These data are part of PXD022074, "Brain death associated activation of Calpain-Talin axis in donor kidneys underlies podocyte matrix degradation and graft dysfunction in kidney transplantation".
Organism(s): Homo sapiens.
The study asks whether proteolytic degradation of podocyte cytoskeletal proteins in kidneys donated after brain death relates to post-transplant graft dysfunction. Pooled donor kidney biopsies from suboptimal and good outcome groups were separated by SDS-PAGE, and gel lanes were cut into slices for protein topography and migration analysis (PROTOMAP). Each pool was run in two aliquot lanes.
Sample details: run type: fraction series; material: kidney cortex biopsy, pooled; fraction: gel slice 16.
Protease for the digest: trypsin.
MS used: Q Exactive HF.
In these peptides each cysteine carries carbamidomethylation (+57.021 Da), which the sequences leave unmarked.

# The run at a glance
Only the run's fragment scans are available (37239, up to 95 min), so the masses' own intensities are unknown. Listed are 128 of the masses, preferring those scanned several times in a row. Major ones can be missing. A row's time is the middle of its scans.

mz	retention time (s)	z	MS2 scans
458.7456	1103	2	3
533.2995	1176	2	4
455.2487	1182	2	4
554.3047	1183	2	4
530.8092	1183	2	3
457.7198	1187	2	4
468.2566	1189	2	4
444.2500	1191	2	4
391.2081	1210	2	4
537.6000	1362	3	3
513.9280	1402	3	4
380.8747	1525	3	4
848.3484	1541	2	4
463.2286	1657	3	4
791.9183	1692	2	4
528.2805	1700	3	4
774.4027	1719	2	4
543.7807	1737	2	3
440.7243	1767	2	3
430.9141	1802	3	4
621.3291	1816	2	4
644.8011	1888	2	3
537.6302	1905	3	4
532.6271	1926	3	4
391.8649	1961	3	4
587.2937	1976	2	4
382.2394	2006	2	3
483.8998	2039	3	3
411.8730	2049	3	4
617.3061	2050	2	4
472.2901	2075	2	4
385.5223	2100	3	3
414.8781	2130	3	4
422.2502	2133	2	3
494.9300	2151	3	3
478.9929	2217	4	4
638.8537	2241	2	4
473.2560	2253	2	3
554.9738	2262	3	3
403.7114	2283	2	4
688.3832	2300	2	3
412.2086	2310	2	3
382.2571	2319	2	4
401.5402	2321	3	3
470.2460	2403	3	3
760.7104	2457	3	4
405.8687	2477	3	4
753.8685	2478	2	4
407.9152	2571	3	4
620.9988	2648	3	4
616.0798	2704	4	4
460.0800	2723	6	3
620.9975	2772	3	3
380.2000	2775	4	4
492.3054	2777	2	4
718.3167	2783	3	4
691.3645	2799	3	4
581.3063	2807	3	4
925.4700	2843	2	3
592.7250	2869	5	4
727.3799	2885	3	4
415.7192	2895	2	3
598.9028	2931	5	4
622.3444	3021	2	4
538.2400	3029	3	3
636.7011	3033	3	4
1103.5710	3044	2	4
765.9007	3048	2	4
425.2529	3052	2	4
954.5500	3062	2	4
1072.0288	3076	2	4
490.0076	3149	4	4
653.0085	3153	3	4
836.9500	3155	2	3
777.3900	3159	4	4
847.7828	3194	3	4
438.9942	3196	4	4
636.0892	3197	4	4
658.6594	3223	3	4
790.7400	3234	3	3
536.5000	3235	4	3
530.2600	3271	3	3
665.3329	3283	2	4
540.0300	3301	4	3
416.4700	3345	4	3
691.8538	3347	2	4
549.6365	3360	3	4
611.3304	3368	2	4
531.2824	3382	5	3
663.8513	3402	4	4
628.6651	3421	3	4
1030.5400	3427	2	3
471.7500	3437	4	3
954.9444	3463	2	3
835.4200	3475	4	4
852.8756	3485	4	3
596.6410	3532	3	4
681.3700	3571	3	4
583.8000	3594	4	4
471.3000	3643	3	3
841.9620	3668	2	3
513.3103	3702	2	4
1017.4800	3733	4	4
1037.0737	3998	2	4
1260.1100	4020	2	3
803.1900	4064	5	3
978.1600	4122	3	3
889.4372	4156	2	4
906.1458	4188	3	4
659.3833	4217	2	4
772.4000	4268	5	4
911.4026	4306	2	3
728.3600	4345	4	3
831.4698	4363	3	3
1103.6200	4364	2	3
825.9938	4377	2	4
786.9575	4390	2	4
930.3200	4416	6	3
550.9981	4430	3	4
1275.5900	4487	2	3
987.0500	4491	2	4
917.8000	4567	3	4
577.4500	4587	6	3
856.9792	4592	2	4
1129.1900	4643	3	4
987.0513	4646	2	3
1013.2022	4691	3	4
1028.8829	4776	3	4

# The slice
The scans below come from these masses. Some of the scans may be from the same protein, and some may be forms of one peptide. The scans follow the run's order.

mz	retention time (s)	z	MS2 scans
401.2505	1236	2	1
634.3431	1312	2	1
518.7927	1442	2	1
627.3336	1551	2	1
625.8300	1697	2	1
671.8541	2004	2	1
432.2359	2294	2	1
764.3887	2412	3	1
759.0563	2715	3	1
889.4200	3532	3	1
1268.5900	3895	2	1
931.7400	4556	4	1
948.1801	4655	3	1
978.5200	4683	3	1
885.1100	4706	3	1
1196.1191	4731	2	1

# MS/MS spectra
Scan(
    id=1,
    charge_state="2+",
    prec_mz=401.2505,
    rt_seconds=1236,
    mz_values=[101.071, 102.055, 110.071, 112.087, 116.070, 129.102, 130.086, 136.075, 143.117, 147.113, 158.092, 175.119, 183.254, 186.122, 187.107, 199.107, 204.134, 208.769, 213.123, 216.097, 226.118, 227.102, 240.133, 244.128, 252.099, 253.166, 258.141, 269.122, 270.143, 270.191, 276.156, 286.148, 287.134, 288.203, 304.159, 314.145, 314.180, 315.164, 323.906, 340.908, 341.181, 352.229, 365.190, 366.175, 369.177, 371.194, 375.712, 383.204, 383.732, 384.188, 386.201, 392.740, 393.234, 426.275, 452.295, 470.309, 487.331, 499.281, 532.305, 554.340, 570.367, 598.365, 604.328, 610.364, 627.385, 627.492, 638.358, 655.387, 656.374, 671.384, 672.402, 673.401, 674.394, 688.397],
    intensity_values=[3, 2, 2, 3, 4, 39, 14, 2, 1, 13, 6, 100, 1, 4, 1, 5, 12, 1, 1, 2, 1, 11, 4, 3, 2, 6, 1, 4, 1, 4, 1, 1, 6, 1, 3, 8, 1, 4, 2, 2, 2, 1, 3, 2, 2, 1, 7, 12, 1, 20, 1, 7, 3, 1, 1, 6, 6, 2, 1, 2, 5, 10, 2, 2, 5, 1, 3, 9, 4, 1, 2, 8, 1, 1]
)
Interpretation: IRVTQGK
Confidence in the match: 99%
Protein: Alcohol dehydrogenase class-3 (ADH5, P11766) (or a close relative)
Labelled peaks: [(129.102, "y1-H2O"), (130.086, "y1-NH3"), (147.113, "y1"), (204.134, "y2"), (598.365, "b5"), (655.387, "b6"), (392.740, "p-NH3++"), (253.166, "b2-NH3"), (470.309, "b4"), (287.134, "internal-TQG"), (570.367, "a5"), (270.191, "b2"), (269.122, "internal-TQG-H2O"), (186.122, "y2-H2O"), (315.164, "y3-NH3"), (101.071, "imm(Q)"), (112.087, "imm(R-NH3)"), (638.358, "b6-NH3"), (187.107, "y2-NH3"), (258.141, "y5-NH3++"), (688.397, "y6"), (671.384, "y6-NH3"), (386.201, "internal-VTQG"), (314.180, "y3-H2O"), (532.305, "y5"), (452.295, "b4-H2O"), (352.229, "b3-NH3")]

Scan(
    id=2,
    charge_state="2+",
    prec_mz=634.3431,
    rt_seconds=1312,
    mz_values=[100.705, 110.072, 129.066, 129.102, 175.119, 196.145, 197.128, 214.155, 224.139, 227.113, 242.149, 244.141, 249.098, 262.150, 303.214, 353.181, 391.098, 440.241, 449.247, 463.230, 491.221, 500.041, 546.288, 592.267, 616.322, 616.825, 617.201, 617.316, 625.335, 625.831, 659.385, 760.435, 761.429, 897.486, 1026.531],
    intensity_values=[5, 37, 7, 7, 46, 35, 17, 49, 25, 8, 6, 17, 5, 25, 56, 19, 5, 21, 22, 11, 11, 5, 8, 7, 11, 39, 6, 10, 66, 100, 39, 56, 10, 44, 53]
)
Interpretation: QIEHTLNEKR
Confidence in the match: 99%
Protein: cAMP-dependent protein kinase catalytic subunit alpha (PRKACA, P17612) (or a close relative)
Labelled peaks: [(625.831, "p-NH3++"), (625.335, "p-H2O++"), (303.214, "y2"), (760.435, "y6"), (1026.531, "y8"), (214.155, "a2"), (175.119, "y1"), (897.486, "y7"), (659.385, "y5"), (110.072, "imm(H)"), (224.139, "b2-H2O"), (449.247, "y7++"), (440.241, "y7-H2O++"), (353.181, "b3-H2O"), (491.221, "b4-NH3"), (592.267, "b5-NH3"), (242.149, "b2")]

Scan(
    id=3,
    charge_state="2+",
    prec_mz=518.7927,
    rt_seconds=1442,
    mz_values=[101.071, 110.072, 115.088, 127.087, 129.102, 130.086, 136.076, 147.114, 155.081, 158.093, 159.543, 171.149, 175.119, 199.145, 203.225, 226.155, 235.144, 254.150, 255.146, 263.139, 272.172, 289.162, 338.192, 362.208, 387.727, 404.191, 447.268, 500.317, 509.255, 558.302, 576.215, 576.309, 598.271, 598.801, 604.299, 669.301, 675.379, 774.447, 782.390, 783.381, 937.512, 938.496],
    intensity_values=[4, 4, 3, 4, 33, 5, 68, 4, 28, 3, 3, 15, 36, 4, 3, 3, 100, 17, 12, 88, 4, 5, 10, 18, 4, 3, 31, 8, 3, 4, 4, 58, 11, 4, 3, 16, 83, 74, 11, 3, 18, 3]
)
Interpretation: VYVVEGSKR
Confidence in the match: 99%
Protein: CAAX prenyl protease 1 homolog (ZMPSTE24, O75844)
Labelled peaks: [(235.144, "a2"), (263.139, "b2"), (675.379, "y6"), (774.447, "y7"), (136.076, "imm(Y)"), (576.309, "y5"), (175.119, "y1"), (447.268, "y4"), (937.512, "y8"), (362.208, "b3"), (171.149, "internal-VV-CO"), (338.192, "y6++"), (558.302, "y5-H2O"), (387.727, "y7++"), (199.145, "internal-VV"), (158.093, "y1-NH3")]

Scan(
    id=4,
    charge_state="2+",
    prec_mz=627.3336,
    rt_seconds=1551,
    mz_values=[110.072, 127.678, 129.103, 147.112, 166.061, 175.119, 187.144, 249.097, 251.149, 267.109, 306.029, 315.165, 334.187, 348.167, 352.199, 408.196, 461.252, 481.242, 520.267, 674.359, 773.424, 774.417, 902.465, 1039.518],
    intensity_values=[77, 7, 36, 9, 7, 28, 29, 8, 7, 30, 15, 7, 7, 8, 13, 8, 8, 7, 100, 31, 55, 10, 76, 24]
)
Interpretation: TIHEVNVQGTR
Confidence in the match: 99%
Protein: 3 beta-hydroxysteroid dehydrogenase type 7 (HSD3B7, Q9H2F3)
Labelled peaks: [(520.267, "y9++"), (110.072, "imm(H)"), (902.465, "y8"), (773.424, "y7"), (674.359, "y6"), (267.109, "internal-HE"), (187.144, "a2"), (175.119, "y1"), (1039.518, "y9"), (352.199, "b3"), (249.097, "internal-HE-H2O"), (461.252, "y4"), (481.242, "b4"), (334.187, "b3-H2O"), (251.149, "internal-IH")]

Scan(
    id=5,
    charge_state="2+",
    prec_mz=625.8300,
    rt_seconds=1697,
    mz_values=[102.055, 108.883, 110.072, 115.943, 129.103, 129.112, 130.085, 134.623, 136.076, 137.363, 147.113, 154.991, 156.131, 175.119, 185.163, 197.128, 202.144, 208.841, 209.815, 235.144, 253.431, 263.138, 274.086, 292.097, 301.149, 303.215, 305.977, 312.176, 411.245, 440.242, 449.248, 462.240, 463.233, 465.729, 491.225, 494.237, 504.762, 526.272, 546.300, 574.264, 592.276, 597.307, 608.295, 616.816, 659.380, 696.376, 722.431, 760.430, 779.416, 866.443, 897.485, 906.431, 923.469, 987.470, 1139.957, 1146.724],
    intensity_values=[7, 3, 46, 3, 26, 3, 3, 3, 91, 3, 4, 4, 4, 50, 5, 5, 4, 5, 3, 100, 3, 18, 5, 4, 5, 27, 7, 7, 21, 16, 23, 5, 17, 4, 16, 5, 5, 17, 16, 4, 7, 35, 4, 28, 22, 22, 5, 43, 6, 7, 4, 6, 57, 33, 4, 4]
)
Compared with scan 2, the neutral mass is about 17.03 Da lighter. The peaks in common include that scan's y1, y2, y5, y6, y7 and y7++.
Interpretation: (pyro)-QIEHTLNEKR
Confidence in the match: 99%
Protein: cAMP-dependent protein kinase catalytic subunit alpha (PRKACA, P17612) (or a close relative)
Labelled peaks: [(175.119, "y1"), (110.072, "imm(H)"), (760.430, "y6"), (616.816, "p-H2O++"), (303.215, "y2"), (449.248, "y7++"), (659.380, "y5"), (463.233, "a4"), (491.225, "b4"), (440.242, "y7-H2O++"), (546.300, "y4"), (102.055, "imm(E)"), (592.276, "b5"), (504.762, "y8-H2O++"), (197.128, "a2"), (897.485, "y7"), (574.264, "b5-H2O"), (129.112, "imm(R)")]
Further peaks fit a co-eluting peptide: YVGSM(ox)VADVHR (2+, m/z 625.30): b2 263.138, y2 312.176, y3 411.245, y4 526.272, y5 597.307, y6 696.376, y9 987.470

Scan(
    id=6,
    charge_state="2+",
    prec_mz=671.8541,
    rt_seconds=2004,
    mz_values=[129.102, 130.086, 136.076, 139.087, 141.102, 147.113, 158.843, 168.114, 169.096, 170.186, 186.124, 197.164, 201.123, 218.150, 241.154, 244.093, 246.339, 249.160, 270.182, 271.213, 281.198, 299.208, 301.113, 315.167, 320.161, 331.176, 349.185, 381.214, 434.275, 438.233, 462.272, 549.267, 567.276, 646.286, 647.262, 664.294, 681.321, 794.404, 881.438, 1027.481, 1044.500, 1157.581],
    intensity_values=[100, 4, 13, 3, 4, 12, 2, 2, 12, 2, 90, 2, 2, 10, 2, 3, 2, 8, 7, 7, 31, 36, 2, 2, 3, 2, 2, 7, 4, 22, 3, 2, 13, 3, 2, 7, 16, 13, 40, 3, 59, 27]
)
Interpretation: GKIYSLNEGYAK
Confidence in the match: 99%
Protein: Fructose-1,6-bisphosphatase isozyme 2 (FBP2, O00757)
Labelled peaks: [(129.102, "y1-H2O"), (186.124, "b2"), (1044.500, "y9"), (881.438, "y8"), (299.208, "b3"), (281.198, "b3-H2O"), (1157.581, "y10"), (438.233, "y4"), (681.321, "y6"), (794.404, "y7"), (567.276, "y5"), (136.076, "imm(Y)"), (147.113, "y1"), (169.096, "b2-NH3"), (218.150, "y2"), (664.294, "y6-NH3"), (271.213, "a3"), (381.214, "y3"), (130.086, "y1-NH3"), (434.275, "a4"), (244.093, "internal-NE"), (462.272, "b4"), (1027.481, "y9-NH3"), (301.113, "internal-NEG"), (549.267, "y5-H2O"), (168.114, "b2-H2O"), (201.123, "y2-NH3"), (315.167, "internal-SLN")]

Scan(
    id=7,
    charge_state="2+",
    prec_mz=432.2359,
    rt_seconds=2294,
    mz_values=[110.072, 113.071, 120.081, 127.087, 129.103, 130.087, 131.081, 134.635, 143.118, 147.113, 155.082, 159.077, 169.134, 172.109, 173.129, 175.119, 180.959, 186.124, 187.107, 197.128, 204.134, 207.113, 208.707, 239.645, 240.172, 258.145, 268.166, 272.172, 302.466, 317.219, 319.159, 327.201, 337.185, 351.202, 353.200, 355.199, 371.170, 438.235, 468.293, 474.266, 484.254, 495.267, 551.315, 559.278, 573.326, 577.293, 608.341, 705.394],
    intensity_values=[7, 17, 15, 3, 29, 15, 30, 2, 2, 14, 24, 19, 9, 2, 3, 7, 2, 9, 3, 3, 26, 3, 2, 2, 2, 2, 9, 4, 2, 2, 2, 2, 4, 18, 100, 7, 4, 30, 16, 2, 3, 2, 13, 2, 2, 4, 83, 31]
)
Interpretation: GTPGLSFGK
Confidence in the match: 99%
Protein: Isobutyryl-CoA dehydrogenase, mitochondrial (ACAD8, Q9UKU7)
Labelled peaks: [(353.200, "y7++"), (608.341, "y6"), (705.394, "y7"), (438.235, "y4"), (131.081, "a2"), (129.103, "y1-H2O"), (204.134, "y2"), (155.082, "internal-PG"), (159.077, "b2"), (351.202, "y3"), (130.087, "y1-NH3"), (120.081, "imm(F)"), (147.113, "y1"), (551.315, "y5"), (268.166, "internal-PGL"), (186.124, "y2-H2O"), (355.199, "internal-PGLS"), (127.087, "internal-PG-CO"), (187.107, "y2-NH3"), (258.145, "internal-GLS")]

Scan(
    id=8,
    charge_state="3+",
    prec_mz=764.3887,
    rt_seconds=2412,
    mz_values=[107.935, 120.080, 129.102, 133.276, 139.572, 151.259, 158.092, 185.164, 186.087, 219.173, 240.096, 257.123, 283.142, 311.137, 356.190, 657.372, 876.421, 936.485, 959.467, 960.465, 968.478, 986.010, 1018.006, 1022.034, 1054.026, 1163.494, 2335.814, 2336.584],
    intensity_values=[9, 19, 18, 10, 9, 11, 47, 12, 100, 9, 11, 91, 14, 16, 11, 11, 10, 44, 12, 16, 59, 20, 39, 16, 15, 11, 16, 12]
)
Interpretation: NAAVALQEERKDAVALCSM(ox)AK
Confidence in the match: 60%
Protein: Isobutyryl-CoA dehydrogenase, mitochondrial (ACAD8, Q9UKU7), if the peptide is right
Labelled peaks: [(186.087, "b2"), (257.123, "b3"), (968.478, "y17++"), (158.092, "a2"), (936.485, "y17-CH4SO++"), (1018.006, "y18++"), (986.010, "y18-CH4SO++"), (129.102, "y1-H2O"), (959.467, "y17-H2O++"), (240.096, "b3-NH3"), (356.190, "b4"), (876.421, "y15++")]

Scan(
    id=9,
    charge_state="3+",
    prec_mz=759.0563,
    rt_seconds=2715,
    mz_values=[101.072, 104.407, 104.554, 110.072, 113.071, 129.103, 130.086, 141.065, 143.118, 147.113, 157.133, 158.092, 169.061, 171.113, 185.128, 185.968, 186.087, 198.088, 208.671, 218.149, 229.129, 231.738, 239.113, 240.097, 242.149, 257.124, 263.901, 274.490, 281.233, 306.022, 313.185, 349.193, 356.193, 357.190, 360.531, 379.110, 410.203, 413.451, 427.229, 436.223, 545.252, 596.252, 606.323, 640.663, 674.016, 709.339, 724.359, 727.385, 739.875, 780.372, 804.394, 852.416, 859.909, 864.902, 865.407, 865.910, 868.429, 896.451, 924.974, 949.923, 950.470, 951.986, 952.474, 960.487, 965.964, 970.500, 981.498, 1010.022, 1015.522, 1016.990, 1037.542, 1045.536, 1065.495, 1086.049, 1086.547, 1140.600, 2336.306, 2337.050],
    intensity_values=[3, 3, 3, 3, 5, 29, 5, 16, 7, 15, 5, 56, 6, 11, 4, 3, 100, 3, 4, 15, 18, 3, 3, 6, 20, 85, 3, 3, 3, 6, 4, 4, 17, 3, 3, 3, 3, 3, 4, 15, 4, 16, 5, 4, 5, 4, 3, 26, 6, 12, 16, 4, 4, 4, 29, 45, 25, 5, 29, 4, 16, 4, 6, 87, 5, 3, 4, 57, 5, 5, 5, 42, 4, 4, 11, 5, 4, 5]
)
Interpretation: NAAVALQEERKDAVALCSMAK
Confidence in the match: 99%
Protein: Isobutyryl-CoA dehydrogenase, mitochondrial (ACAD8, Q9UKU7)
Labelled peaks: [(186.087, "b2"), (960.487, "y17++"), (257.124, "b3"), (1010.022, "y18++"), (158.092, "a2"), (1045.536, "y19++"), (129.103, "y1-H2O"), (924.974, "y16++"), (868.429, "y15++"), (242.149, "internal-LQ"), (229.129, "a3"), (356.193, "b4"), (950.470, "y9"), (596.252, "y5"), (804.394, "y14++"), (436.223, "y4"), (147.113, "y1"), (218.149, "y2"), (780.372, "y7"), (171.113, "internal-AV"), (143.118, "internal-AV-CO"), (240.097, "b3-NH3"), (739.875, "y13++"), (169.061, "b2-NH3"), (157.133, "internal-AL-CO"), (130.086, "y1-NH3"), (709.339, "y6"), (185.128, "internal-AL"), (859.909, "y15-NH3++"), (349.193, "y3"), (1065.495, "y10"), (313.185, "internal-ALQ"), (427.229, "b5"), (410.203, "b5-NH3"), (101.072, "imm(Q)"), (239.113, "b3-H2O"), (379.110, "internal-CSM")]

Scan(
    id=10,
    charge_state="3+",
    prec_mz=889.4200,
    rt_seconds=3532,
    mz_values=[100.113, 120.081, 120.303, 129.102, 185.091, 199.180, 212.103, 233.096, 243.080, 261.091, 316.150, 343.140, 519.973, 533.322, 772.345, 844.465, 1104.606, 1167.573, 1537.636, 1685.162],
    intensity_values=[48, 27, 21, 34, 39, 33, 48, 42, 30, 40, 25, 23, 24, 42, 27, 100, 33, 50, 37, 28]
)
Interpretation: EMAPN(deam)MAEWDQKELFPVDVMRK at M+1
Confidence in the match: 50%
Also possible: EMAPNMAEWDQ(deam)KELFPVDVMRK at M+1 - 10%
Protein: Isobutyryl-CoA dehydrogenase, mitochondrial (ACAD8, Q9UKU7), if the peptide is right
Labelled peaks for the leading candidate: [(844.465, "y7"), (1167.573, "y19++"), (533.322, "y4"), (233.096, "a2"), (261.091, "b2"), (129.102, "y1-H2O"), (1104.606, "y9"), (243.080, "b2-H2O"), (120.081, "imm(F)")]

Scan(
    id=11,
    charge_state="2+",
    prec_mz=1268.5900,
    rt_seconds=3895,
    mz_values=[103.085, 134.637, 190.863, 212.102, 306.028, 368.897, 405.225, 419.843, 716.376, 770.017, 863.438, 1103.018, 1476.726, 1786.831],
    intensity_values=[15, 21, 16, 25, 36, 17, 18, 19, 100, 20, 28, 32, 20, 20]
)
Interpretation: EMAPNMAEWDQKELFPVDVMR
Confidence in the match: 90%
Protein: Isobutyryl-CoA dehydrogenase, mitochondrial (ACAD8, Q9UKU7)
Labelled peaks: [(716.376, "y6"), (1103.018, "y18++"), (863.438, "y7"), (212.102, "internal-PN"), (405.225, "y3")]

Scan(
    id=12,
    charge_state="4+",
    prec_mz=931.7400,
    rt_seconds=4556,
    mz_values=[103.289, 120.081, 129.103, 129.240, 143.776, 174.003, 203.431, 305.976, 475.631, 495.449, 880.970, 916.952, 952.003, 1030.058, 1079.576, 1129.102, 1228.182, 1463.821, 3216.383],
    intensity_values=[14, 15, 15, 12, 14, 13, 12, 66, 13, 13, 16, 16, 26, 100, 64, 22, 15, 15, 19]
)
Interpretation: AALEACHKGWGVSVVVGVAASGEEIATRPFQLVTGR at M+1
Confidence in the match: 60%
Protein: Alcohol dehydrogenase class-3 (ADH5, P11766), if the peptide is right
Labelled peaks: [(1030.058, "y20++"), (1079.576, "y21++"), (952.003, "y18++"), (1129.102, "y22++"), (880.970, "y16++"), (120.081, "imm(F)")]

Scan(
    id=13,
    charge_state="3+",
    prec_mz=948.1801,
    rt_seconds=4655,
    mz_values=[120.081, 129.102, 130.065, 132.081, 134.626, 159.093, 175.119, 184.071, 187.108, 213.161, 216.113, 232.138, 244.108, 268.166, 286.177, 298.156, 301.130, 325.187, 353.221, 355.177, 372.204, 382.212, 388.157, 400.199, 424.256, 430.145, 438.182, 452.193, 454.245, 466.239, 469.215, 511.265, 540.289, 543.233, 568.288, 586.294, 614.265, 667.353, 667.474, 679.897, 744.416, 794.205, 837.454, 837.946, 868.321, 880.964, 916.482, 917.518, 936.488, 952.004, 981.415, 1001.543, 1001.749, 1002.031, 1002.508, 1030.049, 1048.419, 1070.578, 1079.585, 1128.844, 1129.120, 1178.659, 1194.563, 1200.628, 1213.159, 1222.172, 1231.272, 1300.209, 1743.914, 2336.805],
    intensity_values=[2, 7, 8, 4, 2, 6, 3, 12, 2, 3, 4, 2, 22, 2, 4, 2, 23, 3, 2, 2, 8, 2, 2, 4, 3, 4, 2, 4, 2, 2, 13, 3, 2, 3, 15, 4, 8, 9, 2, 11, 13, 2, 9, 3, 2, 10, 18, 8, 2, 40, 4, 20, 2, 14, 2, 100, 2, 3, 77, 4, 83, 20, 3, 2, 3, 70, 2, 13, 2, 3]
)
Interpretation: GWGVSVVVGVAASGEEIATRPFQLVTGR
Confidence in the match: 99%
Protein: Alcohol dehydrogenase class-3 (ADH5, P11766)
Labelled peaks: [(1030.049, "y20++"), (1129.120, "y22++"), (1079.585, "y21++"), (1222.172, "y24++"), (952.004, "y18++"), (301.130, "b3"), (244.108, "b2"), (1178.659, "y23++"), (1001.543, "y19++"), (916.482, "y17++"), (568.288, "b6-H2O"), (469.215, "b5-H2O"), (1300.209, "y26++"), (744.416, "y13++"), (679.897, "y12++"), (880.964, "y16++"), (667.353, "b7-H2O"), (837.454, "y15++"), (372.204, "a4"), (917.518, "y8"), (159.093, "imm(W)"), (216.113, "a2"), (400.199, "b4"), (286.177, "internal-VSV"), (586.294, "b6"), (213.161, "internal-LV"), (175.119, "y1"), (1213.159, "y24-H2O++"), (1070.578, "y21-H2O++"), (1743.914, "y16-NH3"), (120.081, "imm(F)"), (187.108, "internal-VS"), (232.138, "y2"), (268.166, "internal-VSV-H2O")]

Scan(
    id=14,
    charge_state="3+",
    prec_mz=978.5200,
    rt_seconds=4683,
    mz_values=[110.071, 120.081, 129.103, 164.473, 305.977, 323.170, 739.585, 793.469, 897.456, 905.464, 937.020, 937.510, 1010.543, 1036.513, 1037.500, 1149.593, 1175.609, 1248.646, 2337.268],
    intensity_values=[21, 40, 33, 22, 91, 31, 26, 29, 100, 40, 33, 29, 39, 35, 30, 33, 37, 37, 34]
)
Interpretation: LEPGSVCAVFGLGGVGLAVIMGCKVAGASR at M+1
Confidence in the match: 60%
Protein: Alcohol dehydrogenase class-3 (ADH5, P11766), if the peptide is right
Labelled peaks: [(120.081, "imm(F)"), (905.464, "y9"), (1010.543, "y21++"), (1175.609, "y24++"), (1248.646, "y12"), (1036.513, "y10"), (937.020, "y20++"), (1149.593, "y11")]

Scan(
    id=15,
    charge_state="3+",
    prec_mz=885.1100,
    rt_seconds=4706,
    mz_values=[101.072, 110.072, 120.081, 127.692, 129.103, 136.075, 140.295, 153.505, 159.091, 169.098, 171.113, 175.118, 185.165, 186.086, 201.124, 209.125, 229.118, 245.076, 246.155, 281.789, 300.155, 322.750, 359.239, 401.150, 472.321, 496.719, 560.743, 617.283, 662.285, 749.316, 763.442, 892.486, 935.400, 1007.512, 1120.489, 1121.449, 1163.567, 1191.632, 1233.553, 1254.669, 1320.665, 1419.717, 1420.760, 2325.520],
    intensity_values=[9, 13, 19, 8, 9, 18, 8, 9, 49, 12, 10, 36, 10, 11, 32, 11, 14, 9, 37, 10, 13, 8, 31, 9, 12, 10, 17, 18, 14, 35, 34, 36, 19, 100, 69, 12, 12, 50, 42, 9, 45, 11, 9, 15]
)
Interpretation: RGADFDSWGQLVEAIDEYQILAR at M+1
Confidence in the match: 99%
Protein: Axin interactor, dorsalization-associated protein (AIDA, Q96BJ3)
Labelled peaks: [(1007.512, "y8"), (1120.489, "b10"), (1191.632, "y10"), (159.091, "imm(W)"), (1320.665, "y11"), (1233.553, "b11"), (246.155, "y2"), (892.486, "y7"), (175.118, "y1"), (749.316, "b7"), (763.442, "y6"), (201.124, "internal-VE-CO"), (359.239, "y3"), (120.081, "imm(F)"), (935.400, "b8"), (136.075, "imm(Y)"), (617.283, "b11++"), (560.743, "b10++"), (229.118, "internal-VE"), (662.285, "b6"), (300.155, "internal-VEA"), (472.321, "y4"), (186.086, "internal-GQ"), (496.719, "b9++"), (101.072, "imm(Q)"), (245.076, "internal-DE")]

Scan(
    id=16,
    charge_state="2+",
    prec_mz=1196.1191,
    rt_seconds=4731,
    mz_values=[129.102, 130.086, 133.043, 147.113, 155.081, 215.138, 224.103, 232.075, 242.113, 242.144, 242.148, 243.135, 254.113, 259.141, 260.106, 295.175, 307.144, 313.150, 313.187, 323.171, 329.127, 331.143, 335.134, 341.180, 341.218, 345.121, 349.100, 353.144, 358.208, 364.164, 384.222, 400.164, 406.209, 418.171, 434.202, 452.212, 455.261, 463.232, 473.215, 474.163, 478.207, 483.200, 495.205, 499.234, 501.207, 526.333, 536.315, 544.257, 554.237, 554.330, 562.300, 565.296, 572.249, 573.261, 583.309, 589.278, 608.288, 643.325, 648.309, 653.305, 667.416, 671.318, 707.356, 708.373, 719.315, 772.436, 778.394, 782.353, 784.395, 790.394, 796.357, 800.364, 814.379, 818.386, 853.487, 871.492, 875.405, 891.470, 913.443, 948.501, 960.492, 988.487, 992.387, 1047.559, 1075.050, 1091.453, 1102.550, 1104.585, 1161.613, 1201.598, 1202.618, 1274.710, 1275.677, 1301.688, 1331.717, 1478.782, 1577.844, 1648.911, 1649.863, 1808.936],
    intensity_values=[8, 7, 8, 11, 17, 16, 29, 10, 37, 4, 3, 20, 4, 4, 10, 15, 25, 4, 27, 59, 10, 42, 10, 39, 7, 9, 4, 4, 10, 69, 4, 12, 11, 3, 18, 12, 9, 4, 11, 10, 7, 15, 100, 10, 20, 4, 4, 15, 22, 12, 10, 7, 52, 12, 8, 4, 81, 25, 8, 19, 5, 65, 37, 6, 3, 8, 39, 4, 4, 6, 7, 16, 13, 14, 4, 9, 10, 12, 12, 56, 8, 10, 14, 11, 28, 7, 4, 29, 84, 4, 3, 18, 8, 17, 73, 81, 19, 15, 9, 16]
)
Interpretation: LEPGSVCAVFGLGGVGLAVIMGCK
Confidence in the match: 99%
Protein: Alcohol dehydrogenase class-3 (ADH5, P11766)
Labelled peaks: [(495.205, "y4"), (1161.613, "y12"), (608.288, "y5"), (1478.782, "y15"), (1331.717, "y14"), (364.164, "y3"), (948.501, "y9"), (572.249, "internal-PGSVCA"), (331.143, "internal-VCA"), (341.180, "internal-PGSV"), (778.394, "y7"), (707.356, "y6"), (242.113, "internal-PGS"), (224.103, "internal-PGS-H2O"), (1104.585, "y11"), (1075.050, "y22++"), (307.144, "y2"), (243.135, "b2"), (1577.844, "y16"), (155.081, "internal-PG"), (1808.936, "y18"), (215.138, "a2"), (814.379, "b8"), (913.443, "b9"), (891.470, "y8"), (147.113, "y1"), (1047.559, "y10"), (260.106, "internal-VC"), (232.075, "internal-CA"), (133.043, "imm(C(cam))"), (583.309, "b6"), (129.102, "y1-H2O"), (130.086, "y1-NH3"), (565.296, "b6-H2O"), (796.357, "b8-H2O"), (341.218, "internal-VGLA"), (349.100, "internal-MGC"), (242.148, "internal-GLA")]

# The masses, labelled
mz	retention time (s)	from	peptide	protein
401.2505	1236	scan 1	IRVTQGK	ADH5 (or a close relative)
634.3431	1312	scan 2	QIEHTLNEKR	PRKACA (or a close relative)
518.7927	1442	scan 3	VYVVEGSKR	ZMPSTE24
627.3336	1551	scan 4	TIHEVNVQGTR	HSD3B7
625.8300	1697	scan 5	(pyro)-QIEHTLNEKR	PRKACA (or a close relative)
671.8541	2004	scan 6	GKIYSLNEGYAK	FBP2
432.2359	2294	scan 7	GTPGLSFGK	ACAD8
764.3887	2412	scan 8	NAAVALQEERKDAVALCSM(ox)AK (uncertain)	ACAD8, if the peptide is right
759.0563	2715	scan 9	NAAVALQEERKDAVALCSMAK	ACAD8
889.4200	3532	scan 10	EMAPN(deam)MAEWDQKELFPVDVMRK at M+1 (only a guess)	ACAD8, if the peptide is right
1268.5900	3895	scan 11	EMAPNMAEWDQKELFPVDVMR	ACAD8
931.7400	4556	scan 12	AALEACHKGWGVSVVVGVAASGEEIATRPFQLVTGR at M+1 (uncertain)	ADH5, if the peptide is right
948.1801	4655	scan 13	GWGVSVVVGVAASGEEIATRPFQLVTGR	ADH5
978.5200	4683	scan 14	LEPGSVCAVFGLGGVGLAVIMGCKVAGASR at M+1 (uncertain)	ADH5, if the peptide is right
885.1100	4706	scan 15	RGADFDSWGQLVEAIDEYQILAR at M+1	AIDA
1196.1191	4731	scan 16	LEPGSVCAVFGLGGVGLAVIMGCK	ADH5

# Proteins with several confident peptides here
- Scans 1, 13 and 16: 3 peptides of Alcohol dehydrogenase class-3 (ADH5, P11766). These scans cover residues 114-120, 189-212 and 285-312 of its 374 residues. 1 of the peptides could also come from a close relative. Scans 12 and 14 may belong here too.
- Scans 7, 9 and 11: 3 peptides of Isobutyryl-CoA dehydrogenase, mitochondrial (ACAD8, Q9UKU7). These scans cover residues 59-79, 223-231 and 335-355 of its 415 residues. Scans 8 and 10 may belong here too.